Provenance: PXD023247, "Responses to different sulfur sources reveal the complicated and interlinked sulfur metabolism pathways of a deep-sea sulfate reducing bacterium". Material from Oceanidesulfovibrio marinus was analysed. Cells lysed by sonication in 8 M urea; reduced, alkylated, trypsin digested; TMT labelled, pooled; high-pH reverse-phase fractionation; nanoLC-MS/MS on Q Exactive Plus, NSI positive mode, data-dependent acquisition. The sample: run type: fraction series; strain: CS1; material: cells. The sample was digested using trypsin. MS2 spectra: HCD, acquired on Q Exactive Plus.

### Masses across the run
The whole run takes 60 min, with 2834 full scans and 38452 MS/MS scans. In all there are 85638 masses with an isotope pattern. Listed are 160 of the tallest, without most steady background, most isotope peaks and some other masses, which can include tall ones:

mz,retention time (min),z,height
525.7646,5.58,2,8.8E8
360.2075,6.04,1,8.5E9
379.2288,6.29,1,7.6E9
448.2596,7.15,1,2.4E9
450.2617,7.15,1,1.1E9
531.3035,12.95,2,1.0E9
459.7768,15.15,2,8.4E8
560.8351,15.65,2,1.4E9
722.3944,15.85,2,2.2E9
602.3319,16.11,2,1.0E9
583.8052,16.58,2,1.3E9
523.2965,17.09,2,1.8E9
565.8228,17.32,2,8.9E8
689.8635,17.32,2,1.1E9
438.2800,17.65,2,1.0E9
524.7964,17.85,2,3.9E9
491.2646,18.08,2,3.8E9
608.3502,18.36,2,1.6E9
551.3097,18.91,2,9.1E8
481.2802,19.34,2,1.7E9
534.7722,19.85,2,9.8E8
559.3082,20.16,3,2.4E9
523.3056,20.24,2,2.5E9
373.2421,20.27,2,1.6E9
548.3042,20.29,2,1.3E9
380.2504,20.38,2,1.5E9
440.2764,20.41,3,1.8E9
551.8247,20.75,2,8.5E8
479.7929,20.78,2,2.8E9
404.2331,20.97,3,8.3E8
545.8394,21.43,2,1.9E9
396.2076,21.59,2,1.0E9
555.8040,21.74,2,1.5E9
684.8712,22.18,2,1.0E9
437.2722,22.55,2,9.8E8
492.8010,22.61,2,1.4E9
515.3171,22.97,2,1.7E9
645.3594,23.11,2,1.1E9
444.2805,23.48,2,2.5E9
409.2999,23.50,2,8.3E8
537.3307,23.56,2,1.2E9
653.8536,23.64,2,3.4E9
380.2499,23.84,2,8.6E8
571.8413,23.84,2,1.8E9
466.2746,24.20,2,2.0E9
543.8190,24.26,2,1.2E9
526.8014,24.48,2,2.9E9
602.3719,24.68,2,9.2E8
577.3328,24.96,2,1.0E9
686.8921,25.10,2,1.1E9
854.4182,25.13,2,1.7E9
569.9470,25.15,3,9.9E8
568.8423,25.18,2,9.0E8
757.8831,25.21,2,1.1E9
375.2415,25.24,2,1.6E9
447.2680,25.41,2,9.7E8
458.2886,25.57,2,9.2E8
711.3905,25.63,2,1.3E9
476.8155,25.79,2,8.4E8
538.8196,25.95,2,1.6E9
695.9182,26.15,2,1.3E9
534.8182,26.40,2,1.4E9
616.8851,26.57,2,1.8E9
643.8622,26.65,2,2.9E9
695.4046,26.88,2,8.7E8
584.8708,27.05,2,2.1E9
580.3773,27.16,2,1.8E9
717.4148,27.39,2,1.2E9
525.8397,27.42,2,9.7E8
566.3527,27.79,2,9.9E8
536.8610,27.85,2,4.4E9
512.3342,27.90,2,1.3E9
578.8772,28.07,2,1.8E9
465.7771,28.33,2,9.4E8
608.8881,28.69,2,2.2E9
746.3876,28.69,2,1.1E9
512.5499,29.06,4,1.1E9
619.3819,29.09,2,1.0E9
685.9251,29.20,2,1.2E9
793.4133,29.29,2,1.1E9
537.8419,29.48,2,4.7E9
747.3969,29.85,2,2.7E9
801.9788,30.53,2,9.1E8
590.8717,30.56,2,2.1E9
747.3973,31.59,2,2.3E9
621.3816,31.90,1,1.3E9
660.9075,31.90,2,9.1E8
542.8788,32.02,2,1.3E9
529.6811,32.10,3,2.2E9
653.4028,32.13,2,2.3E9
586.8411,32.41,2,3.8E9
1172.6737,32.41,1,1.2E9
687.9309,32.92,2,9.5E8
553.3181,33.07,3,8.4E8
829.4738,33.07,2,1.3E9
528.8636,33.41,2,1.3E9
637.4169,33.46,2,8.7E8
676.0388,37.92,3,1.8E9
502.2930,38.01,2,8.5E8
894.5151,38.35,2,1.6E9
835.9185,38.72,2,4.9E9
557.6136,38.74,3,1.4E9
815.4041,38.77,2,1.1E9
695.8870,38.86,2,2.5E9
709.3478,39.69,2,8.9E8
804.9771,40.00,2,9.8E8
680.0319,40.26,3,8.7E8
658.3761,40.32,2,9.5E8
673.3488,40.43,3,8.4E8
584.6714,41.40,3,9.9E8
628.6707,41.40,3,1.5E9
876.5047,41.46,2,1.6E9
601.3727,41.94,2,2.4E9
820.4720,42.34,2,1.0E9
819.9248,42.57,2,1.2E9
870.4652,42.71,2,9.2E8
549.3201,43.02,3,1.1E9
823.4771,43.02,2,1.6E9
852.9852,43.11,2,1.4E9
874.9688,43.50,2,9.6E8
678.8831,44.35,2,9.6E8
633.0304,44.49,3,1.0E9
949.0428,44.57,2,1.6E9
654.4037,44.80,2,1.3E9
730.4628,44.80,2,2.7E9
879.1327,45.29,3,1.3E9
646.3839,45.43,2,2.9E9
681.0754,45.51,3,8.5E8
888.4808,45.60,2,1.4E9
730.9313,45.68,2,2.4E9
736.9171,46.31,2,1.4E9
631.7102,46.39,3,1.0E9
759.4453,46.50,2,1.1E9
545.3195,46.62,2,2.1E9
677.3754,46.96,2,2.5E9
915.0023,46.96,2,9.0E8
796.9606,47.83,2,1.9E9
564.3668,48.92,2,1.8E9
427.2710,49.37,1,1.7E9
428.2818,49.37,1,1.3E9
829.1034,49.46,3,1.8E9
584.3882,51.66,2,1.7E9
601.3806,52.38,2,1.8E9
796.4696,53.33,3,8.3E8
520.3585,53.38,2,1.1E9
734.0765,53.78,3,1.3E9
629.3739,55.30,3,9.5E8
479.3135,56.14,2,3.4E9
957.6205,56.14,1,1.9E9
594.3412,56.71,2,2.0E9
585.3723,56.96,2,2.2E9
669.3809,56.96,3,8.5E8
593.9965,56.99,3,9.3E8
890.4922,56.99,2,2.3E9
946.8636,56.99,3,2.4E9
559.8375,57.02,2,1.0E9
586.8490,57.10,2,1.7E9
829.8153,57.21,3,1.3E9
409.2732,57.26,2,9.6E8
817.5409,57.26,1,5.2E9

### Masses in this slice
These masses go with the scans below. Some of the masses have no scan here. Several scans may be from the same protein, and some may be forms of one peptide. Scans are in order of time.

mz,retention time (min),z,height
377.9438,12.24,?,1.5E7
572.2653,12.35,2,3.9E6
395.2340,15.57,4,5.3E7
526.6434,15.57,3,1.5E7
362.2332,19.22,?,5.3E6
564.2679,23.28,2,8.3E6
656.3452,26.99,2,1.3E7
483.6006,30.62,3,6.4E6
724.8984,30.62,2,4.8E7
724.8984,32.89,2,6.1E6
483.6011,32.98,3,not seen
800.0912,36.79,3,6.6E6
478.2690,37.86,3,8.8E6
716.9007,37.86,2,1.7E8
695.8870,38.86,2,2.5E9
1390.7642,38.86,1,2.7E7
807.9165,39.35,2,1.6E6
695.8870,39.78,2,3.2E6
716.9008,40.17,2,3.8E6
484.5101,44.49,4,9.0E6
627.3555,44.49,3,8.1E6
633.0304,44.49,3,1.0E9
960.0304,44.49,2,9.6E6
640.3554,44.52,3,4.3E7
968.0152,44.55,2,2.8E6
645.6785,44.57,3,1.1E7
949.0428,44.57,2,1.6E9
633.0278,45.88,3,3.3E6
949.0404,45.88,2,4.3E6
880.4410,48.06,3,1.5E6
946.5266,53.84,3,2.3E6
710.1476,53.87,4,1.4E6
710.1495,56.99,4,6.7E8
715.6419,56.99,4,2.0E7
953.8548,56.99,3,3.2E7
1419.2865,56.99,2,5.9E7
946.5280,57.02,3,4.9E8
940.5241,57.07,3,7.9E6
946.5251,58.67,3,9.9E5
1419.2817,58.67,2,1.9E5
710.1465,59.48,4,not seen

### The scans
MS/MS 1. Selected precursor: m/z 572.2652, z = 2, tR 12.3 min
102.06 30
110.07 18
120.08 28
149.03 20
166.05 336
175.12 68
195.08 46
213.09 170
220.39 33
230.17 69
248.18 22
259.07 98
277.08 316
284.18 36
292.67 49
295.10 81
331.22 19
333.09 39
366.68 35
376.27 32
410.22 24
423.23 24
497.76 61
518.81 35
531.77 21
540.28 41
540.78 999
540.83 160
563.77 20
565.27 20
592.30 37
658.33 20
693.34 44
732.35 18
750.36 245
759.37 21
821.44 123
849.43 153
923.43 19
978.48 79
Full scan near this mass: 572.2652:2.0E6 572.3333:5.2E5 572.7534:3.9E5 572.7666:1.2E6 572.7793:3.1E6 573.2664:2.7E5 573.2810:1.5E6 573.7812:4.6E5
Peak identities:
166.05,y1 +M(ox)
295.10,y2 +E
331.22,b1 +(tmt)-T
592.30,b3 +TC(cam)
693.34,b4 +T
750.36,b5 +G
849.43,b6 +V
978.48,b7 +E
277.08,y2-H2O
732.35,b5-H2O
821.44,a6
102.06,E immonium
230.17,cleaved tag
Putative peptide: (tmt)-TTC(cam)TGVEM(ox)
Estimated confidence: 99%
From: Elongation factor Tu (tuf, A0ABX6NCX7)

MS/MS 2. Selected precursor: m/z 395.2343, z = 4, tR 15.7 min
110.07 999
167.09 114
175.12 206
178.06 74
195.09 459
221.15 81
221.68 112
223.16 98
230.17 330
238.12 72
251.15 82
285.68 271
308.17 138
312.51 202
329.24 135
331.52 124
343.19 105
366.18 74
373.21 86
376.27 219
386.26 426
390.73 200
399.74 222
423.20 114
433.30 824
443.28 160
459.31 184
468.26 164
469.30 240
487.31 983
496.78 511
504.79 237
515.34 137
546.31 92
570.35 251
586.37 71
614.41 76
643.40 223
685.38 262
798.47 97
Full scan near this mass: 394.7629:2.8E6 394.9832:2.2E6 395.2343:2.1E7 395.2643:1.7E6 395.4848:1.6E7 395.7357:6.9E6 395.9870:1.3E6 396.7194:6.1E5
Peak identities:
376.27,y1 +K(tmt)
433.30,y2 +G
570.35,y3 +H
285.68,y3^2+
685.38,y4 +D
343.19,y4^2+
798.47,y5 +I
399.74,y5^2+
468.26,y6^2+ +H
312.51,y6^3+
496.78,y7^2+ +G
331.52,y7^3+
546.31,y8^2+ +V
329.24,b1 +(tmt)-V
386.26,b2 +G
487.31,b3 +T
586.37,b4 +V
643.40,b5 +G
390.73,b6^2+ +H
504.79,b8^2+ +ID
469.30,b3-H2O
459.31,a3
167.09,int. GH-CO
195.09,int. GH
223.16,int. HI-CO
251.15,int. HI
308.17,int. GHI
366.18,int. HID
423.20,int. GHID
110.07,H immonium
230.17,cleaved tag
Putative peptide: (tmt)-VGTVGHIDHGK(tmt)
Estimated confidence: 99%
From: Elongation factor Tu (tuf, A0ABX6NCX7)

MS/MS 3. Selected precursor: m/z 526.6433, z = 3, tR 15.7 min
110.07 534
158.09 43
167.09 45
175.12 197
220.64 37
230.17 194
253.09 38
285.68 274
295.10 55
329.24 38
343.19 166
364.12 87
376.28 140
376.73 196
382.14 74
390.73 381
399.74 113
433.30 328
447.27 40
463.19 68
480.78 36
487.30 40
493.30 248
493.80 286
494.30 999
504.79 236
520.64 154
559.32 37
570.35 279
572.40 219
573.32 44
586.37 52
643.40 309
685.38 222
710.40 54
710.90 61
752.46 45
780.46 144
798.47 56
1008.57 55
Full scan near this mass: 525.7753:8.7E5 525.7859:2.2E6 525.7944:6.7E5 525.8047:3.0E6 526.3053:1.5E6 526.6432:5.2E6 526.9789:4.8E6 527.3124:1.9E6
The same neutral mass as scan 2, in a different charge state and at about the same time. Recurring here: scan 2's y1, y2, y3, y3^2+, y4, y4^2+, y5 and y5^2+.
Peak identities:
376.28,y1 +K(tmt)
433.30,y2 +G
570.35,y3 +H
285.68,y3^2+
685.38,y4 +D
343.19,y4^2+
798.47,y5 +I
399.74,y5^2+
329.24,b1 +(tmt)-V
487.30,b3 +GT
586.37,b4 +V
643.40,b5 +G
780.46,b6 +H
390.73,b6^2+
447.27,b7^2+ +I
1008.57,b8 +D
504.79,b8^2+
573.32,b9^2+ +H
752.46,a6
520.64,prec-H2O^3+
253.09,int. DH
110.07,H immonium
230.17,cleaved tag
Putative peptide: (tmt)-VGTVGHIDHGK(tmt)
Estimated confidence: 99%
From: Elongation factor Tu (tuf, A0ABX6NCX7)

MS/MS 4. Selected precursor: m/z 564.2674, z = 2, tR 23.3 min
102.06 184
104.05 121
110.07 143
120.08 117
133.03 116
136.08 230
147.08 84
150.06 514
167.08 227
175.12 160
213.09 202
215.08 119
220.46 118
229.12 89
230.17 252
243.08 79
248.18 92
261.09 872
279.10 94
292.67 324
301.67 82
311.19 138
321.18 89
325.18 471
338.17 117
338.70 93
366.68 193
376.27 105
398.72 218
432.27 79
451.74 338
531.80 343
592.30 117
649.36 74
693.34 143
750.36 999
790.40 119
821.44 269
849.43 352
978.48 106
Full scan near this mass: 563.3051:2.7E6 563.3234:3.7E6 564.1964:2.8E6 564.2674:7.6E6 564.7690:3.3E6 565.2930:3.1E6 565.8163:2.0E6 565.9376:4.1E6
Against scan 1, the neutral mass is about 16.00 Da lighter. Recurring here: scan 1's b3, b4, b5, b6 and b7. Moved by the same mass: that scan's y1 to 150.06, y2 to 279.10.
Peak identities:
150.06,y1 +M
279.10,y2 +E
432.27,b2 +(tmt)-TT
592.30,b3 +C(cam)
693.34,b4 +T
750.36,b5 +G
849.43,b6 +V
978.48,b7 +E
261.09,y2-H2O
821.44,a6
102.06,E immonium
104.05,M immonium
230.17,cleaved tag
Putative peptide: (tmt)-TTC(cam)TGVEM
Estimated confidence: 99%
From: Elongation factor Tu (tuf, A0ABX6NCX7)

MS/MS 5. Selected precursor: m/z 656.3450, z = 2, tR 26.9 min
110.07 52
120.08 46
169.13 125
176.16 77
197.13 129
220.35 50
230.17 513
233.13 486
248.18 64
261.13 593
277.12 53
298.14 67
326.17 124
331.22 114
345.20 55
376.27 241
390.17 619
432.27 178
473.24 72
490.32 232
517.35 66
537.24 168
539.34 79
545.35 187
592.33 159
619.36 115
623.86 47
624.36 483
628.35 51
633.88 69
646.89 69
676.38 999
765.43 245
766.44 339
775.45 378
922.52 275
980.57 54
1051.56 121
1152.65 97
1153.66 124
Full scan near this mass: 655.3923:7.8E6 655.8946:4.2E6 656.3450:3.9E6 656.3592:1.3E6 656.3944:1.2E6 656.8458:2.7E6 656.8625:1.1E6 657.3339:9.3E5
Peak identities:
376.27,y1 +K(tmt)
490.32,y2 +N
619.36,y3 +E
676.38,y4 +G
775.45,y5 +V
922.52,y6 +F
1051.56,y7 +E
261.13,b2 +M(ox)L
390.17,b3 +E
537.24,b4 +F
197.13,b2-CH4SO
326.17,b3-CH4SO
473.24,b4-CH4SO
233.13,a2
277.12,int. EF
120.08,F immonium
230.17,cleaved tag
Putative peptide: M(ox)LEFVGENK(tmt)
Estimated confidence: 99%
From: Anti-sigma factor antagonist (DQK91_04905, A0A6P1ZNU3)

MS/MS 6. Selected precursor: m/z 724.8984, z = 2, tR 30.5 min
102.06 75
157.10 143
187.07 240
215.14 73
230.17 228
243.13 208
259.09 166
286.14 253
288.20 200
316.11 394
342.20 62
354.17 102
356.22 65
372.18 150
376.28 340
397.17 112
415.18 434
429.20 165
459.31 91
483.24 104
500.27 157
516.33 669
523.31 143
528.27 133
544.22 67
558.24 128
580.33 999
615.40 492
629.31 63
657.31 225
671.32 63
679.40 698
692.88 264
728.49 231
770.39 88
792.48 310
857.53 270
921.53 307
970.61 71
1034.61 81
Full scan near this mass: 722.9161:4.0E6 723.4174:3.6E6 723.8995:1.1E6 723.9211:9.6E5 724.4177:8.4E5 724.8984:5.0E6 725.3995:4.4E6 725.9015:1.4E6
Peak identities:
376.28,y1 +K(tmt)
523.31,y2 +M(ox)
580.33,y3 +G
679.40,y4 +V
792.48,y5 +I
921.53,y6 +E
1034.61,y7 +I
157.10,b2 +VG
286.14,b3 +E
415.18,b4 +E
528.27,b5 +I
657.31,b6 +E
770.39,b7 +I
459.31,y2-CH4SO
516.33,y3-CH4SO
615.40,y4-CH4SO
728.49,y5-CH4SO
857.53,y6-CH4SO
970.61,y7-CH4SO
397.17,b4-H2O
500.27,a5
629.31,a6
187.07,int. GE
215.14,int. EI-CO
243.13,int. EI
259.09,int. EE
316.11,int. GEE
342.20,int. EIV
354.17,int. EEI-H2O
356.22,int. IEI
372.18,int. EEI
429.20,int. GEEI
102.06,E immonium
230.17,cleaved tag
Putative peptide: VGEEIEIVGM(ox)K(tmt)
Estimated confidence: 99%
From: Elongation factor Tu (tuf, A0ABX6NCX7)

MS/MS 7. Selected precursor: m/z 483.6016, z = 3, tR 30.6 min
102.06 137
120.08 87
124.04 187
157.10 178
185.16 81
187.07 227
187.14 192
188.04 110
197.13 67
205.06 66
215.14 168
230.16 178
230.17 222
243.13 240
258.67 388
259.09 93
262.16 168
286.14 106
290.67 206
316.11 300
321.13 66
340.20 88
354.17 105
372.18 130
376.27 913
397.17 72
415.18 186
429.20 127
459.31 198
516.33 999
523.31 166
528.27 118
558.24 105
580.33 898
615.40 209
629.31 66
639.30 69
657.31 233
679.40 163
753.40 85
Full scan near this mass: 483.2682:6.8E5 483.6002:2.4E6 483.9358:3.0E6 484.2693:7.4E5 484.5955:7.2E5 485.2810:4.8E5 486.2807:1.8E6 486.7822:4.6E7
Same neutral mass as scan 6, at another charge and at about the same time. Recurring here: that scan's b3, b4, b5, b6, y1, y2, y3 and y4.
Peak identities:
376.27,y1 +K(tmt)
523.31,y2 +M(ox)
262.16,y2^2+
580.33,y3 +G
290.67,y3^2+
679.40,y4 +V
340.20,y4^2+
157.10,b2 +VG
286.14,b3 +E
415.18,b4 +E
528.27,b5 +I
657.31,b6 +E
459.31,y2-CH4SO
230.16,y2-CH4SO^2+
516.33,y3-CH4SO
258.67,y3-CH4SO^2+
615.40,y4-CH4SO
397.17,b4-H2O
639.30,b6-H2O
629.31,a6
187.07,int. GE
205.06,int. GM(ox)
215.14,int. EI-CO
243.13,int. EI
259.09,int. EE
316.11,int. GEE
354.17,int. EEI-H2O
372.18,int. EEI
429.20,int. GEEI
102.06,E immonium
230.17,cleaved tag
Putative peptide: VGEEIEIVGM(ox)K(tmt)
Estimated confidence: 99%
From: Elongation factor Tu (tuf, A0ABX6NCX7)

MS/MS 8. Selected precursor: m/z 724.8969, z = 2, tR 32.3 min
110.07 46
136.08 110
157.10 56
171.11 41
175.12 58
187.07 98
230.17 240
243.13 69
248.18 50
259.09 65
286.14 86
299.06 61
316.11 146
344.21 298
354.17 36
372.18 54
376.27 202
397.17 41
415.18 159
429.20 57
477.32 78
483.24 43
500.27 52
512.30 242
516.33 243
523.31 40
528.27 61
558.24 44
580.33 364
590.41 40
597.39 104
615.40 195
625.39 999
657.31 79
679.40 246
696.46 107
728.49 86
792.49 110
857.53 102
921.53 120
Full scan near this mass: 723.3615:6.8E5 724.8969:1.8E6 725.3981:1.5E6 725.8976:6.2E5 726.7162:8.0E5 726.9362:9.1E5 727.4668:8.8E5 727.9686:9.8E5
The same precursor as scan 6, but 2 min later. Recurring here: that scan's b5, b6, y1, y2, y3, y4, y5 and y6.
Peak identities:
376.27,y1 +K(tmt)
523.31,y2 +M(ox)
580.33,y3 +G
679.40,y4 +V
792.49,y5 +I
921.53,y6 +E
157.10,b2 +VG
286.14,b3 +E
415.18,b4 +E
528.27,b5 +I
657.31,b6 +E
516.33,y3-CH4SO
615.40,y4-CH4SO
728.49,y5-CH4SO
857.53,y6-CH4SO
397.17,b4-H2O
500.27,a5
316.11,int. GEE
354.17,int. EEI-H2O
372.18,int. EEI
429.20,int. GEEI
230.17,cleaved tag
Putative peptide: VGEEIEIVGM(ox)K(tmt)
Estimated confidence: 99%
From: Elongation factor Tu (tuf, A0ABX6NCX7)

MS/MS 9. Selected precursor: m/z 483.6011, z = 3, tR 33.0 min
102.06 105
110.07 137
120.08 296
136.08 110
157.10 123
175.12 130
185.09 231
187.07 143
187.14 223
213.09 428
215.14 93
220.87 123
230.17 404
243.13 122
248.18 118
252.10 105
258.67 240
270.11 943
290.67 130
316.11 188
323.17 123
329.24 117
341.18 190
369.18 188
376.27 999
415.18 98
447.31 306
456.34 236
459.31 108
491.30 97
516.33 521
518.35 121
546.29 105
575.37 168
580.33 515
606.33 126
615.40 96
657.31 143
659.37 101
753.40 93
The same neutral mass as scan 6, at another charge, but 2 min later. The peaks in common include that scan's b2, b4, b6, y1 and y3.
Peak identities:
376.27,y1 +K(tmt)
580.33,y3 +GM(ox)
290.67,y3^2+
157.10,b2 +VG
415.18,b4 +EE
657.31,b6 +IE
459.31,y2-CH4SO
516.33,y3-CH4SO
258.67,y3-CH4SO^2+
615.40,y4-CH4SO
316.11,int. GEE
102.06,E immonium
230.17,cleaved tag
Putative peptide: VGEEIEIVGM(ox)K(tmt)
Estimated confidence: 99%
From: Elongation factor Tu (tuf, A0ABX6NCX7)

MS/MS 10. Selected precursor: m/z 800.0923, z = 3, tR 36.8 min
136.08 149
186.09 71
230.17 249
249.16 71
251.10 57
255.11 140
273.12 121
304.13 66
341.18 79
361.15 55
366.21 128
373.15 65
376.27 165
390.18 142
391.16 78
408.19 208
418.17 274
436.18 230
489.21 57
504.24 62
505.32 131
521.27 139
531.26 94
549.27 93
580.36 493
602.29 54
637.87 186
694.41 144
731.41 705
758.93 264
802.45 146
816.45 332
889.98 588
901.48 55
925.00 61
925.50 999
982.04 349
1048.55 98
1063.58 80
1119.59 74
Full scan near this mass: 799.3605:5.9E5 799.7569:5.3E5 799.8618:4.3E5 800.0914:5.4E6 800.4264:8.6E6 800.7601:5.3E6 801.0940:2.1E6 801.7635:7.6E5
Peak identities:
376.27,y1 +K(tmt)
505.32,y2 +E
731.41,y4 +PE
366.21,y4^2+
802.45,y5 +A
580.36,y6^2+ +K(tmt)
637.87,y7^2+ +D
694.41,y8^2+ +I
758.93,y9^2+ +E
816.45,y10^2+ +D
889.98,y11^2+ +F
925.50,y12^2+ +A
982.04,y13^2+ +I
1063.58,y14^2+ +Y
186.09,b3 +AGG
273.12,b4 +S
436.18,b5 +Y
549.27,b6 +I
255.11,b4-H2O
418.17,b5-H2O
531.26,b6-H2O
602.29,b7-H2O
408.19,a5
521.27,a6
251.10,int. SY
136.08,Y immonium
230.17,cleaved tag
Putative peptide: AGGSYIAFDEIDK(tmt)APEEK(tmt)
Estimated confidence: 99%
From: Elongation factor Tu (tuf, A0ABX6NCX7)

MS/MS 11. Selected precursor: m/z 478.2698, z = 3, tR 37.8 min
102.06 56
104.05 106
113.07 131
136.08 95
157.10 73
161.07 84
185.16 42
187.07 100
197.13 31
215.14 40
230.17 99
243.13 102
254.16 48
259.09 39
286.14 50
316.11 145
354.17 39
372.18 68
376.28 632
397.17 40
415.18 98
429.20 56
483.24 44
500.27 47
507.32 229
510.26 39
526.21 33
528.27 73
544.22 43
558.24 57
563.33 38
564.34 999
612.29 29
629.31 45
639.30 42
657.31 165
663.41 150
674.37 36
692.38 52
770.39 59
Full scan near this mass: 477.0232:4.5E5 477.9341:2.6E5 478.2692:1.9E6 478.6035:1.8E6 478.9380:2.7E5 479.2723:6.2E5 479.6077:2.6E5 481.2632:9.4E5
Relative to scan 8, the neutral mass is about 15.99 Da lighter. The peaks in common include scan 8's b2, b3, b4, b5, b6 and y1. Moved by the same mass: that scan's y2 to 507.32, y3 to 564.34, y4 to 663.41.
Peak identities:
376.28,y1 +K(tmt)
507.32,y2 +M
254.16,y2^2+
564.34,y3 +G
663.41,y4 +V
157.10,b2 +VG
286.14,b3 +E
415.18,b4 +E
528.27,b5 +I
657.31,b6 +E
770.39,b7 +I
397.17,b4-H2O
510.26,b5-H2O
639.30,b6-H2O
500.27,a5
629.31,a6
187.07,int. GE
215.14,int. EI-CO
243.13,int. EI
259.09,int. EE
316.11,int. GEE
354.17,int. EEI-H2O
372.18,int. EEI
429.20,int. GEEI
102.06,E immonium
104.05,M immonium
230.17,cleaved tag
Putative peptide: VGEEIEIVGMK(tmt)
Estimated confidence: 99%
From: Elongation factor Tu (tuf, A0ABX6NCX7)

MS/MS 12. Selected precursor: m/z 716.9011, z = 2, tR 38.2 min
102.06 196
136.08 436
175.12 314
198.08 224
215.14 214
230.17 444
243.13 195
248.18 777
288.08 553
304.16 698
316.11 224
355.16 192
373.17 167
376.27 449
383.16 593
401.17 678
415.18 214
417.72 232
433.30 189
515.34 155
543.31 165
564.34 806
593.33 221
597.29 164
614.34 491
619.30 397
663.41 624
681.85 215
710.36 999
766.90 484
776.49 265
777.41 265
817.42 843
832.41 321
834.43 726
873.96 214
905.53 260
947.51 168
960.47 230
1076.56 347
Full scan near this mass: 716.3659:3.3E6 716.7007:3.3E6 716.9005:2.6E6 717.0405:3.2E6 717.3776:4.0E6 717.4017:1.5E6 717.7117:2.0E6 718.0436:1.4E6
The same neutral mass as scan 11, in a different charge state and at about the same time. Shared peaks include that scan's b4, y1, y3 and y4.
Peak identities:
376.27,y1 +K(tmt)
564.34,y3 +GM
663.41,y4 +V
776.49,y5 +I
905.53,y6 +E
415.18,b4
102.06,E immonium
230.17,cleaved tag
Putative peptide: VGEEIEIVGMK(tmt)
Estimated confidence: 99%
From: Elongation factor Tu (tuf, A0ABX6NCX7)

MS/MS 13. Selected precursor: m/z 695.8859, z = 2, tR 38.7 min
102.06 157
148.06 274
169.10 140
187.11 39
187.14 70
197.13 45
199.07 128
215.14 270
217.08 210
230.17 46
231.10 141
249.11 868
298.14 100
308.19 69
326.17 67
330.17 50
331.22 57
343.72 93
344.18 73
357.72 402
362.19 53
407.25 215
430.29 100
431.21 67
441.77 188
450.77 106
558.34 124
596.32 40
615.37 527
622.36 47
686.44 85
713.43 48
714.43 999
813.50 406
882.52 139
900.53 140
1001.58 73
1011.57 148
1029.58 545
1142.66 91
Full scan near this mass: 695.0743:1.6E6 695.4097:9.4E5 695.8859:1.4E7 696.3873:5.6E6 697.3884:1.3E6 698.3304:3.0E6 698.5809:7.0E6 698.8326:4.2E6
Peak identities:
148.06,y1 +E
249.11,y2 +T
362.19,y3 +I
331.22,b1 +(tmt)-T
430.29,b2 +V
558.34,b4 +GA
615.37,b5 +G
714.43,b6 +V
813.50,b7 +V
900.53,b8 +S
1029.58,b9 +E
1142.66,b10 +I
231.10,y2-H2O
344.18,y3-H2O
882.52,b8-H2O
1011.57,b9-H2O
686.44,a6
1001.58,a9
169.10,int. VS-H2O
187.11,int. VS
187.14,int. IT-CO
197.13,int. IT-H2O
199.07,int. SE-H2O
215.14,int. IT
217.08,int. SE
330.17,int. SEI
431.21,int. SEIT
102.06,E immonium
230.17,cleaved tag
Putative peptide: (tmt)-TVGAGVVSEITE
Estimated confidence: 99%
From: Elongation factor Tu (tuf, A0ABX6NCX7)

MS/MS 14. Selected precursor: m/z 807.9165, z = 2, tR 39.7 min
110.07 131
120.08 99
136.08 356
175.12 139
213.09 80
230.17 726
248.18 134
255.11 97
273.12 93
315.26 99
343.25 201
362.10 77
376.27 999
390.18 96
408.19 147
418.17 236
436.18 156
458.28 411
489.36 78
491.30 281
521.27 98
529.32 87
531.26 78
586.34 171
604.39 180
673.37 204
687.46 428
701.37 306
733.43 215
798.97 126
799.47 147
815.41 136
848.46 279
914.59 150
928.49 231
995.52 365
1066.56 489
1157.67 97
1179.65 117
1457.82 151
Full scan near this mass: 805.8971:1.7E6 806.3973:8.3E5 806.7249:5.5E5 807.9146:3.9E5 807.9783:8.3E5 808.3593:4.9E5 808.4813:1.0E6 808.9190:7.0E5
Compared with scan 10, the neutral mass is about 783.44 Da lighter. The peaks in common include scan 10's b4, b5 and y1.
Peak identities:
376.27,y1 +K(tmt)
491.30,y2 +D
604.39,y3 +I
733.43,y4 +E
848.46,y5 +D
995.52,y6 +F
1066.56,y7 +A
1179.65,y8 +I
273.12,b4
436.18,b5 +Y
255.11,b4-H2O
418.17,b5-H2O
531.26,b6-H2O
408.19,a5
120.08,F immonium
136.08,Y immonium
230.17,cleaved tag
Putative peptide: AGGSYIAFDEIDK(tmt)
Estimated confidence: 99%
From: Elongation factor Tu (tuf, A0ABX6NCX7)

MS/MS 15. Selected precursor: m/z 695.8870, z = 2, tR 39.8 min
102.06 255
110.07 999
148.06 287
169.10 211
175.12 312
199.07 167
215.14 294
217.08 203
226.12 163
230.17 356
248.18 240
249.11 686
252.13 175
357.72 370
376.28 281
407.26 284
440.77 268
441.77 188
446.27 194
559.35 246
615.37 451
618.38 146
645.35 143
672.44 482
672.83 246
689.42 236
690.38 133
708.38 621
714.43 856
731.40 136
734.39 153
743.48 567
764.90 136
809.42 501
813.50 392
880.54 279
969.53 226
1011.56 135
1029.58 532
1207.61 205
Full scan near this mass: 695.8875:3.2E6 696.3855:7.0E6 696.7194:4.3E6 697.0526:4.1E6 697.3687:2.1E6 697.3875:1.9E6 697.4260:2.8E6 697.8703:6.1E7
Same precursor as scan 13. The peaks in common include scan 13's b5, b6, b7, b9, y1 and y2.
Peak identities:
148.06,y1 +E
249.11,y2 +T
615.37,b5
714.43,b6 +V
813.50,b7 +V
1029.58,b9 +SE
1011.56,b9-H2O
102.06,E immonium
230.17,cleaved tag
Putative peptide: (tmt)-TVGAGVVSEITE
Estimated confidence: 99%
From: Elongation factor Tu (tuf, A0ABX6NCX7)

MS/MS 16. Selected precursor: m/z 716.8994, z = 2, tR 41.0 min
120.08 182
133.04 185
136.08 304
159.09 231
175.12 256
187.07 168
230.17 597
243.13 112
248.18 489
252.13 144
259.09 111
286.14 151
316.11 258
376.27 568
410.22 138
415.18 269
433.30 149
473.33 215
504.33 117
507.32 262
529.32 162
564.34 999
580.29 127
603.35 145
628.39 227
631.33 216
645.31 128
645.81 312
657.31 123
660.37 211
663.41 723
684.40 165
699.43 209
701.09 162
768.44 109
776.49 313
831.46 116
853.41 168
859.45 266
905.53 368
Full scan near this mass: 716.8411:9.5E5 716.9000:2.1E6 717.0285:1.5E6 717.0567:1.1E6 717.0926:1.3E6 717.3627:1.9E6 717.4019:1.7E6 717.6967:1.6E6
Same neutral mass as scan 11, in a different charge state, but 3 min later. Shared peaks include scan 11's b3, b4, b6, y1, y2, y3 and y4.
Peak identities:
376.27,y1 +K(tmt)
507.32,y2 +M
564.34,y3 +G
663.41,y4 +V
776.49,y5 +I
905.53,y6 +E
286.14,b3 +VGE
415.18,b4 +E
657.31,b6 +IE
316.11,int. GEE
230.17,cleaved tag
Putative peptide: VGEEIEIVGMK(tmt)
Estimated confidence: 99%
From: Elongation factor Tu (tuf, A0ABX6NCX7)

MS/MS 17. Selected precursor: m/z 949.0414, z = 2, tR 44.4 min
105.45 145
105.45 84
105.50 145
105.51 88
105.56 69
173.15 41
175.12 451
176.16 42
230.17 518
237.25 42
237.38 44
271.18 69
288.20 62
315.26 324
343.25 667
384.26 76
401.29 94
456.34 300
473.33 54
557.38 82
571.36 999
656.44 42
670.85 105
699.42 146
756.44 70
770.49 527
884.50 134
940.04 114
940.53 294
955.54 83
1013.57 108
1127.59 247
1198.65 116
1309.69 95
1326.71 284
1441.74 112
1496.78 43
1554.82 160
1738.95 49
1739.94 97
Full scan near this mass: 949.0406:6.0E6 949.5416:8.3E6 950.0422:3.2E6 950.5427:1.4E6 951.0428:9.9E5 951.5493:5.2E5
Peak identities:
175.12,y1 +R
288.20,y2 +L
401.29,y3 +L
557.38,y5 +GV
656.44,y6 +V
770.49,y7 +N
1013.57,y10 +AGD
1198.65,y12 +GQ
1326.71,y13 +Q
1441.74,y14 +D
1554.82,y15 +L
343.25,b1 +(tmt)-I
456.34,b2 +L
571.36,b3 +D
699.42,b4 +Q
756.44,b5 +G
884.50,b6 +Q
955.54,b7 +A
1127.59,b9 +GD
1496.78,b13
271.18,y2-NH3
384.26,y3-NH3
1309.69,y13-NH3
315.26,a1
940.04,prec-H2O^2+
940.53,prec-NH3^2+
230.17,cleaved tag
Putative peptide: (tmt)-ILDQGQAGDNVGVLLR
Estimated confidence: 99%
From: Elongation factor Tu (tuf, A0ABX6NCX7)

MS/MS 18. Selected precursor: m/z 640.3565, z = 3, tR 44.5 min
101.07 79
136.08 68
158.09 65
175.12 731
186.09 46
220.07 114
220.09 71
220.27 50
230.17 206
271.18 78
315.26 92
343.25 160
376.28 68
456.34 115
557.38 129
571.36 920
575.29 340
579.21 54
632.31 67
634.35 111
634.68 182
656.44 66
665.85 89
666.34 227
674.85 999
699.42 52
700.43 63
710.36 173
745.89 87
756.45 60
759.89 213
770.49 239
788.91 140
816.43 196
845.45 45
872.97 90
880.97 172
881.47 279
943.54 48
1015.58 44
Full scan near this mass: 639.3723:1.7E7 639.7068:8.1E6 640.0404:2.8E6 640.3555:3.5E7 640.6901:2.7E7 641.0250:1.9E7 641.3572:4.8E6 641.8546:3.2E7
Compared with scan 17, this peptide measures about 21.98 Da heavier. Recurring here: that scan's b2, b3, b4, b5, y1, y5, y6 and y7.
Peak identities:
175.12,y1 +R
557.38,y5
656.44,y6 +V
770.49,y7 +N
674.85,y13^2+
788.91,y15^2+ +LD
343.25,b1 +(tmt)-I
456.34,b2 +L
571.36,b3 +D
699.42,b4 +Q
756.45,b5 +G
158.09,y1-NH3
271.18,y2-NH3
665.85,y13-H2O^2+
666.34,y13-NH3^2+
315.26,a1
634.35,prec-H2O^3+
634.68,prec-NH3^3+
186.09,int. QG
101.07,Q immonium
230.17,cleaved tag
Putative peptide: (tmt)-ILDQGQAGDNVGVLLR with a sodium ion in place of a proton (+21.982 Da) (unlocalised)
Estimated confidence: 90%
From: Elongation factor Tu (tuf, A0ABX6NCX7)

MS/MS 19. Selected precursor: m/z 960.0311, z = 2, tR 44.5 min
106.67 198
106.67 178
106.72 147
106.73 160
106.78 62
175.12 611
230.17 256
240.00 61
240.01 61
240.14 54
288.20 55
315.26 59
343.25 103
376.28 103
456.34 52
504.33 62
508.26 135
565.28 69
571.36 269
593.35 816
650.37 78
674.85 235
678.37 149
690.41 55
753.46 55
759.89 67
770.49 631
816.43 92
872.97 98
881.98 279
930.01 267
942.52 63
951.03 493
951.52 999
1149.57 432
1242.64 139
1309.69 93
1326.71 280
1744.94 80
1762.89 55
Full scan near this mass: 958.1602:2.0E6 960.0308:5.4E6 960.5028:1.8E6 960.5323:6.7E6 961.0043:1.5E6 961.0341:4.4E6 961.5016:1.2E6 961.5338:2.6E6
Peak identities:
175.12,y1 +R
288.20,y2 +L
770.49,y7
1326.71,y13
343.25,b1 +(tmt)-I
456.34,b2 +L
593.35,b3 +D(na)
1149.57,b9
1744.94,b15
753.46,y7-NH3
1309.69,y13-NH3
315.26,a1
951.03,prec-H2O^2+
951.52,prec-NH3^2+
230.17,cleaved tag
Putative peptide: (tmt)-ILDQGQAGDNVGVLLR with a sodium ion in place of a proton (+21.982 Da) (unlocalised)
Estimated confidence: 40%
From: Elongation factor Tu (tuf, A0ABX6NCX7), if the peptide is right

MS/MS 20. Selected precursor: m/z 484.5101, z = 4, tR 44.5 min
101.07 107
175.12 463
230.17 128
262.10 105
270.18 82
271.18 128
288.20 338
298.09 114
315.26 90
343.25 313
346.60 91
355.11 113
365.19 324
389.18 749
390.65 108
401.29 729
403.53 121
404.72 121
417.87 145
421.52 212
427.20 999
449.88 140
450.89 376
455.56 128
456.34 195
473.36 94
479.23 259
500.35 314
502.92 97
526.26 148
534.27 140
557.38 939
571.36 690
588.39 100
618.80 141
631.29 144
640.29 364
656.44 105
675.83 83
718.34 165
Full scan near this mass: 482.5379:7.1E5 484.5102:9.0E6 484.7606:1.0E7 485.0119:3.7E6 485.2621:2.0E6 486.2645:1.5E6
Against scan 17, the neutral mass is about 37.94 Da heavier. Shared peaks include scan 17's b1, b2, b3, y1, y2, y3, y5 and y6.
Peak identities:
175.12,y1 +R
288.20,y2 +L
401.29,y3 +L
500.35,y4 +V
557.38,y5 +G
656.44,y6 +V
526.26,y10^2+
618.80,y12^2+ +GQ
343.25,b1 +(tmt)-I
456.34,b2 +L
571.36,b3 +D
271.18,y2-NH3
315.26,a1
270.18,int. GVL
101.07,Q immonium
230.17,cleaved tag
Putative peptide: (tmt)-ILDQGQAGDNVGVLLR, carrying a calcium ion in place of two protons (+37.947 Da) at an undetermined site
Estimated confidence: 90%
From: Elongation factor Tu (tuf, A0ABX6NCX7)

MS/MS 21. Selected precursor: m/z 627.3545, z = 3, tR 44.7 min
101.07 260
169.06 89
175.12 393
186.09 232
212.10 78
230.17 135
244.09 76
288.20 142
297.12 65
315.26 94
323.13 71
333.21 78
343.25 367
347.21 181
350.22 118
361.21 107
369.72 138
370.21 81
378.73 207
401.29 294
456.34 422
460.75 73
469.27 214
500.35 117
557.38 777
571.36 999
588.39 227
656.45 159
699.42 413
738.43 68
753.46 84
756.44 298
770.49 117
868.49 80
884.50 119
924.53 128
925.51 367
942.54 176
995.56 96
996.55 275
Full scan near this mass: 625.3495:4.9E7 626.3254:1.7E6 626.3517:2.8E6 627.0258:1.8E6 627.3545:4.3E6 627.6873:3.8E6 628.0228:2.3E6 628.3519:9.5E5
Peak identities: nothing assigned
Putative peptide: none found

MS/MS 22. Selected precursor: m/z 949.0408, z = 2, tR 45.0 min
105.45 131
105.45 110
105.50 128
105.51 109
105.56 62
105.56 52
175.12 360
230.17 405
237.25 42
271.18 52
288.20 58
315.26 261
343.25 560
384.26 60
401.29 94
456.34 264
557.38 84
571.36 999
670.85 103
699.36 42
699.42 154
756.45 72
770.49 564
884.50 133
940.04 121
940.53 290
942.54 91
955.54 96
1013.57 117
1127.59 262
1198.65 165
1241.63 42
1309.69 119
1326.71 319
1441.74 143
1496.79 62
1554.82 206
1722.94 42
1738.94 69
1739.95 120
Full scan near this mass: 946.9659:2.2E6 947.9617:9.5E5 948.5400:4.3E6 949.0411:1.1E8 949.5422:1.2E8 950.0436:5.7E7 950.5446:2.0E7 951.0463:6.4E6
Same precursor as scan 17. Recurring here: that scan's y3, y5, y7, y10, y12, y13, y14 and y15.
Peak identities:
175.12,y1 +R
288.20,y2 +L
401.29,y3 +L
557.38,y5 +GV
770.49,y7 +NV
942.54,y9 +GD
1013.57,y10 +A
1198.65,y12 +GQ
1326.71,y13 +Q
1441.74,y14 +D
1554.82,y15 +L
343.25,b1 +(tmt)-I
456.34,b2 +L
571.36,b3 +D
699.42,b4 +Q
756.45,b5 +G
884.50,b6 +Q
955.54,b7 +A
1127.59,b9 +GD
1241.63,b10 +N
1496.79,b13 +VGV
271.18,y2-NH3
384.26,y3-NH3
1309.69,y13-NH3
315.26,a1
940.04,prec-H2O^2+
940.53,prec-NH3^2+
230.17,cleaved tag
Putative peptide: (tmt)-ILDQGQAGDNVGVLLR
Estimated confidence: 99%
From: Elongation factor Tu (tuf, A0ABX6NCX7)

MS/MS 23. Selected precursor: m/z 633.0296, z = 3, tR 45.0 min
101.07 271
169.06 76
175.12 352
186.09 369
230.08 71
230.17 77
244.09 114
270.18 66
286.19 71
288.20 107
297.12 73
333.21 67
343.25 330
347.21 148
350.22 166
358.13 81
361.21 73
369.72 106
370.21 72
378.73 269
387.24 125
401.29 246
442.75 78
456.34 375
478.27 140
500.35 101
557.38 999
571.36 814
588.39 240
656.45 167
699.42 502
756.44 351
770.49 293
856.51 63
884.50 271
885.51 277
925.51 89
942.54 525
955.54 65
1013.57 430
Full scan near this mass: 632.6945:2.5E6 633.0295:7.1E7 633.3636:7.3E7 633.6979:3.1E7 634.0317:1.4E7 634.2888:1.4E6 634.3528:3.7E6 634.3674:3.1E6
Same neutral mass as scan 22, in a different charge state and at about the same time. The peaks in common include scan 22's b7, y1, y2, y3, y5, y7, y9 and y10.
Peak identities:
175.12,y1 +R
288.20,y2 +L
401.29,y3 +L
500.35,y4 +V
557.38,y5 +G
656.45,y6 +V
770.49,y7 +N
885.51,y8 +D
942.54,y9 +G
1013.57,y10 +A
343.25,b1 +(tmt)-I
456.34,b2 +L
571.36,b3 +D
699.42,b4 +Q
756.44,b5 +G
884.50,b6 +Q
955.54,b7 +A
925.51,y9-NH3
856.51,a6
186.09,int. QG
230.08,int. DN
244.09,int. DQ
270.18,int. GVL
358.13,int. AGDN
101.07,Q immonium
230.17,cleaved tag
Putative peptide: (tmt)-ILDQGQAGDNVGVLLR
Estimated confidence: 99%
From: Elongation factor Tu (tuf, A0ABX6NCX7)

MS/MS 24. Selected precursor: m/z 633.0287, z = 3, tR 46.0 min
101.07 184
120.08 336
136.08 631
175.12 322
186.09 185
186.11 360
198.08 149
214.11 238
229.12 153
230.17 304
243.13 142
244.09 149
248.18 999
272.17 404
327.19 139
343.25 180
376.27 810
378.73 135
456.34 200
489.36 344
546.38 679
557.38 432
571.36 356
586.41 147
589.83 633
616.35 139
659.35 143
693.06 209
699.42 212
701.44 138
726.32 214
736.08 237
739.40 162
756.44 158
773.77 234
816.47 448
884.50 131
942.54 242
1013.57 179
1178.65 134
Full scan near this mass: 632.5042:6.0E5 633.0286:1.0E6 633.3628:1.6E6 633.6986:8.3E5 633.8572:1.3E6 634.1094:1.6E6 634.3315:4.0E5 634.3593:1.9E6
Same precursor as scan 23. The peaks in common include that scan's b3, b4, b5, b6, y1, y5, y9 and y10.
Peak identities:
175.12,y1 +R
557.38,y5
942.54,y9
1013.57,y10 +A
343.25,b1 +(tmt)-I
456.34,b2 +L
571.36,b3 +D
699.42,b4 +Q
756.44,b5 +G
884.50,b6 +Q
244.09,int. AGD
101.07,Q immonium
230.17,cleaved tag
Putative peptide: (tmt)-ILDQGQAGDNVGVLLR
Estimated confidence: 99%
From: Elongation factor Tu (tuf, A0ABX6NCX7)

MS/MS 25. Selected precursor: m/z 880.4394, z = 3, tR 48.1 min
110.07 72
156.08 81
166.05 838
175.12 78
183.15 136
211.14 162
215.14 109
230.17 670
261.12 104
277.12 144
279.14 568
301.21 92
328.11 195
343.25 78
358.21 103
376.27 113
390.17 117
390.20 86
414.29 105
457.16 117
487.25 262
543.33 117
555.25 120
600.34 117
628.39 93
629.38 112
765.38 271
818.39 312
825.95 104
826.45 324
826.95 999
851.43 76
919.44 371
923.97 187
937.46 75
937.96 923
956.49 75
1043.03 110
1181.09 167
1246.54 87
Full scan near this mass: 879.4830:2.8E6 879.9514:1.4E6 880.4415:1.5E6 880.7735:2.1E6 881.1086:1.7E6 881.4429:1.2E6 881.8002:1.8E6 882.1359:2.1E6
Peak identities:
166.05,y1 +M(ox)
279.14,y2 +L
555.25,y4 +FE
765.38,y6 +PI
301.21,b1 +(tmt)-A
414.29,b2 +L
543.33,b3 +E
818.39,b5 +C(cam)D
919.44,b6 +T
1246.54,b9 +PDD
937.96,b13^2+
1043.03,b15^2+ +PI
1181.09,b17^2+ +FE
215.14,y2-CH4SO
390.17,y3-H2O
183.15,int. PI-CO
211.14,int. PI
277.12,int. FE
328.11,int. PDD
358.21,int. PIF
390.20,int. IFE
457.16,int. PDDE
487.25,int. PIFE
600.34,int. PIFEL
629.38,int. EAAK(tmt)
230.17,cleaved tag
Putative peptide: (tmt)-ALEC(cam)DTPDDEAAK(tmt)PIFELM(ox)
Estimated confidence: 99%
From: Elongation factor Tu (tuf, A0ABX6NCX7)

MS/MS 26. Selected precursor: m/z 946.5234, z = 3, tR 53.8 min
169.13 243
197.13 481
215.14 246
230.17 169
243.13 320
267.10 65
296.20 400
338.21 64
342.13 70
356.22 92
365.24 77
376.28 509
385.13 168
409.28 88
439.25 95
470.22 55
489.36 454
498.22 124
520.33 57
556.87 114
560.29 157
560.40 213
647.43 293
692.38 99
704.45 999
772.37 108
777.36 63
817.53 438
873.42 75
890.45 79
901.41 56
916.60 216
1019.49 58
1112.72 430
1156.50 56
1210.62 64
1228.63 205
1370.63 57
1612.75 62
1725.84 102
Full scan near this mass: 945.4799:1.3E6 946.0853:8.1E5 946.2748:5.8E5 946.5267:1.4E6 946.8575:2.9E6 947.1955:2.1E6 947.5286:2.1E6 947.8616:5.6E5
Peak identities:
376.28,y1 +K(tmt)
489.36,y2 +L
560.40,y3 +A
647.43,y4 +S
704.45,y5 +G
817.53,y6 +L
916.60,y7 +V
1112.72,y9 +PV
556.87,y9^2+
1228.63,b8
1612.75,b12
1725.84,b13 +I
1210.62,b8-H2O
169.13,int. PV-CO
197.13,int. PV
215.14,int. LT
296.20,int. PVV
385.13,int. PGDD
409.28,int. IPVV
498.22,int. PGDDI
230.17,cleaved tag
Putative peptide: (tmt)-ELLTSYEYPGDDIPVVLGSALK(tmt)
Estimated confidence: 90%
From: Elongation factor Tu (tuf, A0ABX6NCX7)

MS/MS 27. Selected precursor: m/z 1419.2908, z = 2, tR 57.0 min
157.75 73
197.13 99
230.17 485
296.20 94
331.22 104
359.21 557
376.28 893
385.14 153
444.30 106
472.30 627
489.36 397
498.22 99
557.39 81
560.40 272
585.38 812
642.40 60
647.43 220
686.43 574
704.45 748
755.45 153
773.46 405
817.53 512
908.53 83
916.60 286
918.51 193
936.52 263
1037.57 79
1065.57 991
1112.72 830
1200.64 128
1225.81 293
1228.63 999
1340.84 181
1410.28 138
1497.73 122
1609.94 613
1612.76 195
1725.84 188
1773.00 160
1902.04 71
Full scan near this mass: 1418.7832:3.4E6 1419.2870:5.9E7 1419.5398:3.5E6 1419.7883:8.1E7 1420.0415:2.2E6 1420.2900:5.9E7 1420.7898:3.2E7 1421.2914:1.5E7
The same neutral mass as scan 26, at another charge, but 3 min later. Shared peaks include scan 26's y1, y2, y3, y4, y5, y6, y7 and y9.
Peak identities:
376.28,y1 +K(tmt)
489.36,y2 +L
560.40,y3 +A
647.43,y4 +S
704.45,y5 +G
817.53,y6 +L
916.60,y7 +V
1112.72,y9 +PV
1225.81,y10 +I
1340.84,y11 +D
1609.94,y14 +PGD
1773.00,y15 +Y
1902.04,y16 +E
359.21,b1 +(tmt)-E
472.30,b2 +L
585.38,b3 +L
686.43,b4 +T
773.46,b5 +S
936.52,b6 +Y
1065.57,b7 +E
1228.63,b8 +Y
1497.73,b11 +PGD
1612.76,b12 +D
1725.84,b13 +I
755.45,b5-H2O
918.51,b6-H2O
331.22,a1
444.30,a2
557.39,a3
908.53,a6
1037.57,a7
1200.64,a8
1410.28,prec-H2O^2+
197.13,int. PV
296.20,int. PVV
385.14,int. PGDD
498.22,int. PGDDI
230.17,cleaved tag
Putative peptide: (tmt)-ELLTSYEYPGDDIPVVLGSALK(tmt)
Estimated confidence: 99%
From: Elongation factor Tu (tuf, A0ABX6NCX7)

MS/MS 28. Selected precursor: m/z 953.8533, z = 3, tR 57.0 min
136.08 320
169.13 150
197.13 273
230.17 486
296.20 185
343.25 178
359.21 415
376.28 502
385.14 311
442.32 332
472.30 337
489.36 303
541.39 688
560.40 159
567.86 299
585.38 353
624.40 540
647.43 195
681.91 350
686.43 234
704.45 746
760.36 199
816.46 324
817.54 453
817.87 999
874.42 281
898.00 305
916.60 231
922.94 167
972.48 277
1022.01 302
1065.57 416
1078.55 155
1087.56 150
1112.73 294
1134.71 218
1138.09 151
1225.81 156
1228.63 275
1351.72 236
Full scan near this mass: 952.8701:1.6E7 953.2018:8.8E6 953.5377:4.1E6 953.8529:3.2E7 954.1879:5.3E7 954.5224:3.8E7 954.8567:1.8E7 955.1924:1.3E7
Relative to scan 27, this peptide measures about 21.97 Da heavier. Recurring here: that scan's y2, y3, y4, y5, y6, y7, y9 and y10.
Peak identities:
376.28,y1 +K(tmt)
489.36,y2 +L
560.40,y3 +A
647.43,y4 +S
704.45,y5 +G
817.54,y6 +L
916.60,y7 +V
1112.73,y9 +PV
1225.81,y10 +I
681.91,y11^2+ +D(na)
816.46,y14^2+ +PGD
898.00,y15^2+ +Y
1087.56,y18^2+ +SYE
1138.09,y19^2+ +T
359.21,b1 +(tmt)-E
472.30,b2 +L
585.38,b3 +L
686.43,b4 +T
1065.57,b7 +SYE
1228.63,b8 +Y
1078.55,y18-H2O^2+
169.13,int. PV-CO
197.13,int. PV
296.20,int. PVV
136.08,Y immonium
230.17,cleaved tag
Putative peptide: (tmt)-ELLTSYEYPGDDIPVVLGSALK(tmt) + a sodium ion in place of a proton (+21.982 Da) (site open)
Estimated confidence: 90%
From: Elongation factor Tu (tuf, A0ABX6NCX7)

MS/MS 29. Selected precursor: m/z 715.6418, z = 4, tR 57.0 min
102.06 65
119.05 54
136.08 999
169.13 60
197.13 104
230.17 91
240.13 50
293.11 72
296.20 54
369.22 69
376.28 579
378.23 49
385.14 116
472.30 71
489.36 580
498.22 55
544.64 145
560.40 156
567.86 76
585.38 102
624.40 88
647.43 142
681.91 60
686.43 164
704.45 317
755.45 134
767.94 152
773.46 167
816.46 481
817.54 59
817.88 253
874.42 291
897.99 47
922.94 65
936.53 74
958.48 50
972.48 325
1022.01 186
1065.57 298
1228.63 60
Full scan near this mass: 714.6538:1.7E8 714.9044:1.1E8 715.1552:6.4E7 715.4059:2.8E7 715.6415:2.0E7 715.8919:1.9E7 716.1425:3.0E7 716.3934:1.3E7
Peak identities: nothing assigned
Putative peptide: no reliable match

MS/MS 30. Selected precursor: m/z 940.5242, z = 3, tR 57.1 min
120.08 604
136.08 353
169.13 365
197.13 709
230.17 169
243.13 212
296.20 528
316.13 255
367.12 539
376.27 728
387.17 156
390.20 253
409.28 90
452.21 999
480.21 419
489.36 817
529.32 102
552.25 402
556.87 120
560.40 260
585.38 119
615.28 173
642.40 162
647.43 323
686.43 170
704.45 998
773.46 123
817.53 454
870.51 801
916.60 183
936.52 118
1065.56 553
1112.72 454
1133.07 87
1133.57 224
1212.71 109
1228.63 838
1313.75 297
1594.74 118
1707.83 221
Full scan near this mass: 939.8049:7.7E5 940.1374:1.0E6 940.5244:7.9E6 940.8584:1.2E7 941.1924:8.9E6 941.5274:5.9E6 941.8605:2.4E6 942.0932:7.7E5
Peak identities:
376.27,y1 +K(tmt)
489.36,y2 +L
560.40,y3 +A
647.43,y4 +S
704.45,y5 +G
817.53,y6 +L
916.60,y7 +V
1112.72,y9 +PV
556.87,y9^2+
585.38,b3 +(tmt)-ELL
686.43,b4 +T
773.46,b5 +S
936.52,b6 +Y
1065.56,b7 +E
1228.63,b8 +Y
1594.74,b12
1707.83,b13 +I
169.13,int. PV-CO
197.13,int. PV
296.20,int. PVV
367.12,int. PGD(-h2o)D
409.28,int. IPVV
480.21,int. PGD(-h2o)DI
136.08,Y immonium
230.17,cleaved tag
Putative peptide: (tmt)-ELLTSYEYPGD(-h2o)DIPVVLGSALK(tmt)
Estimated confidence: 45%
Other candidates: (tmt)-ELLTSYEYPGDD(-h2o)IPVVLGSALK(tmt) (prob. 45%)
From: Elongation factor Tu (tuf, A0ABX6NCX7)

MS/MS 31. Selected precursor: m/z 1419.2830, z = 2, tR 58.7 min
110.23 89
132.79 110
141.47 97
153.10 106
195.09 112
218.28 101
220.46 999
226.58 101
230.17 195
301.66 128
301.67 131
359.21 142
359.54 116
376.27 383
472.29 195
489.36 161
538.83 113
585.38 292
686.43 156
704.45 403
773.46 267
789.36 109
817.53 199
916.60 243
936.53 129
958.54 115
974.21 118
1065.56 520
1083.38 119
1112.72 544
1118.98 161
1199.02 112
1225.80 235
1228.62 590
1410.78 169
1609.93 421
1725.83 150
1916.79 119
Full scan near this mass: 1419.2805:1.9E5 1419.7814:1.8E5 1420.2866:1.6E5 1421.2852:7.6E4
Same neutral mass as scan 26, at another charge, but 5 min later. The peaks in common include scan 26's b8, b13, y1, y2, y5, y6, y7 and y9.
Peak identities:
376.27,y1 +K(tmt)
489.36,y2 +L
704.45,y5 +GSA
817.53,y6 +L
916.60,y7 +V
1112.72,y9 +PV
1225.80,y10 +I
1609.93,y14
359.21,b1 +(tmt)-E
472.29,b2 +L
585.38,b3 +L
686.43,b4 +T
773.46,b5 +S
936.53,b6 +Y
1065.56,b7 +E
1228.62,b8 +Y
1725.83,b13
230.17,cleaved tag
Putative peptide: (tmt)-ELLTSYEYPGDDIPVVLGSALK(tmt)
Estimated confidence: 99%
From: Elongation factor Tu (tuf, A0ABX6NCX7)

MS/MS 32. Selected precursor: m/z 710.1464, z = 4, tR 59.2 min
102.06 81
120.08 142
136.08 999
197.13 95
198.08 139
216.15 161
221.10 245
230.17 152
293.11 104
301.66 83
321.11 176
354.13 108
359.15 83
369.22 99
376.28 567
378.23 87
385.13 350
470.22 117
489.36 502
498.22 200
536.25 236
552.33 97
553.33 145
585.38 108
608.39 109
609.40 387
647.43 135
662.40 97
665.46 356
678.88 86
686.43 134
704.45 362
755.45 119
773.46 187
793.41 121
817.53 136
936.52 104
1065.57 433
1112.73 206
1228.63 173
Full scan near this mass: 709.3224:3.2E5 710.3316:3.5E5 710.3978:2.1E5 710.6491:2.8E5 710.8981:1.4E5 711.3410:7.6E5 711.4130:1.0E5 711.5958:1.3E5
Same neutral mass as scan 31, at another charge. Recurring here: scan 31's b6, b7, b8, y1, y2, y5, y6 and y9.
Peak identities:
376.28,y1 +K(tmt)
489.36,y2 +L
647.43,y4 +SA
704.45,y5 +G
817.53,y6 +L
1112.73,y9 +PVV
585.38,b3 +(tmt)-ELL
686.43,b4 +T
773.46,b5 +S
936.52,b6 +Y
1065.57,b7 +E
1228.63,b8 +Y
662.40,y11-NH3^2+
755.45,b5-H2O
197.13,int. PV
293.11,int. YE
385.13,int. PGDD
498.22,int. PGDDI
553.33,int. PVVLGS
102.06,E immonium
136.08,Y immonium
230.17,cleaved tag
Putative peptide: (tmt)-ELLTSYEYPGDDIPVVLGSALK(tmt)
Estimated confidence: 99%
From: Elongation factor Tu (tuf, A0ABX6NCX7)

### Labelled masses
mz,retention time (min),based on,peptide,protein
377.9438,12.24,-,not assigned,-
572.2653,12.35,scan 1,(tmt)-TTC(cam)TGVEM(ox),tuf
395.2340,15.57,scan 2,(tmt)-VGTVGHIDHGK(tmt),tuf
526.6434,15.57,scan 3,(tmt)-VGTVGHIDHGK(tmt),tuf
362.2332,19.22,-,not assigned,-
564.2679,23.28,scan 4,(tmt)-TTC(cam)TGVEM,tuf
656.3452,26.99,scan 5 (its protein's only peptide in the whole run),M(ox)LEFVGENK(tmt),Anti-sigma factor antagonist (A0A6P1ZNU3) (rests on one peptide)
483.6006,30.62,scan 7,VGEEIEIVGM(ox)K(tmt),tuf
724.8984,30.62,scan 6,VGEEIEIVGM(ox)K(tmt),tuf
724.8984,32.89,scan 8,VGEEIEIVGM(ox)K(tmt),tuf
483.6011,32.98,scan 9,VGEEIEIVGM(ox)K(tmt),tuf
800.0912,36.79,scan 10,AGGSYIAFDEIDK(tmt)APEEK(tmt),tuf
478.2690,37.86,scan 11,VGEEIEIVGMK(tmt),tuf
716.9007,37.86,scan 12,VGEEIEIVGMK(tmt),tuf
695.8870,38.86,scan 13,(tmt)-TVGAGVVSEITE,tuf
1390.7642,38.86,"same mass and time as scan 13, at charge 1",(tmt)-TVGAGVVSEITE,tuf
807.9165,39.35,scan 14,AGGSYIAFDEIDK(tmt),tuf
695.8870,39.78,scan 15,(tmt)-TVGAGVVSEITE,tuf
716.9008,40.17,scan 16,VGEEIEIVGMK(tmt),tuf
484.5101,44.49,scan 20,(tmt)-ILDQGQAGDNVGVLLR + a calcium ion in place of two protons (+37.947 Da) (site open),tuf
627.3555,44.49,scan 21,not assigned,-
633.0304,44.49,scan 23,(tmt)-ILDQGQAGDNVGVLLR,tuf
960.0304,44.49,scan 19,(tmt)-ILDQGQAGDNVGVLLR + a sodium ion in place of a proton (+21.982 Da) (site open) (only a guess),"tuf, if the peptide is right"
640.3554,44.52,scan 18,(tmt)-ILDQGQAGDNVGVLLR + a sodium ion in place of a proton (+21.982 Da) (site open),tuf
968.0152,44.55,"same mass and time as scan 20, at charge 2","(tmt)-ILDQGQAGDNVGVLLR plus a calcium ion in place of two protons (+37.947 Da), site not determined",tuf
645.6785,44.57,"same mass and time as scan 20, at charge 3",(tmt)-ILDQGQAGDNVGVLLR + a calcium ion in place of two protons (+37.947 Da) (site open),tuf
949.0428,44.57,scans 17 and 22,(tmt)-ILDQGQAGDNVGVLLR,tuf
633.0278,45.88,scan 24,(tmt)-ILDQGQAGDNVGVLLR,tuf
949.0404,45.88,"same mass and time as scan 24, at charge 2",(tmt)-ILDQGQAGDNVGVLLR,tuf
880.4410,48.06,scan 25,(tmt)-ALEC(cam)DTPDDEAAK(tmt)PIFELM(ox),tuf
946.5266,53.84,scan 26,(tmt)-ELLTSYEYPGDDIPVVLGSALK(tmt),tuf
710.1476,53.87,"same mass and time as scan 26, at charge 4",(tmt)-ELLTSYEYPGDDIPVVLGSALK(tmt),tuf
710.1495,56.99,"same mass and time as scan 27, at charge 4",(tmt)-ELLTSYEYPGDDIPVVLGSALK(tmt),tuf
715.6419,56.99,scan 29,not assigned,-
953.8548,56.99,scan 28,"(tmt)-ELLTSYEYPGDDIPVVLGSALK(tmt), carrying a sodium ion in place of a proton (+21.982 Da) at an undetermined site",tuf
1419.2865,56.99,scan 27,(tmt)-ELLTSYEYPGDDIPVVLGSALK(tmt),tuf
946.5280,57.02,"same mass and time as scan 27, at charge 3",(tmt)-ELLTSYEYPGDDIPVVLGSALK(tmt),tuf
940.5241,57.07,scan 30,(tmt)-ELLTSYEYPGD(-h2o)DIPVVLGSALK(tmt) (site uncertain),tuf
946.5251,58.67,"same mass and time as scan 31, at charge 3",(tmt)-ELLTSYEYPGDDIPVVLGSALK(tmt),tuf
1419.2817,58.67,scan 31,(tmt)-ELLTSYEYPGDDIPVVLGSALK(tmt),tuf
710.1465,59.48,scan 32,(tmt)-ELLTSYEYPGDDIPVVLGSALK(tmt),tuf

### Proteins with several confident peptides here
- Scans 1, 2, 3, 4, 6, 7, 8, 9, 10, 11, 12, 13, 14, 15, 16, 17, 18, 20, 22, 23, 24, 25, 26, 27, 28, 30, 31 and 32: 9 peptides of Elongation factor Tu (tuf, A0ABX6NCX7). These scans cover residues 15-25, 40-57, 156-196, 242-252, 257-264, 268-283 and 386-397 of its 397 residues. Scan 19 may belong here too.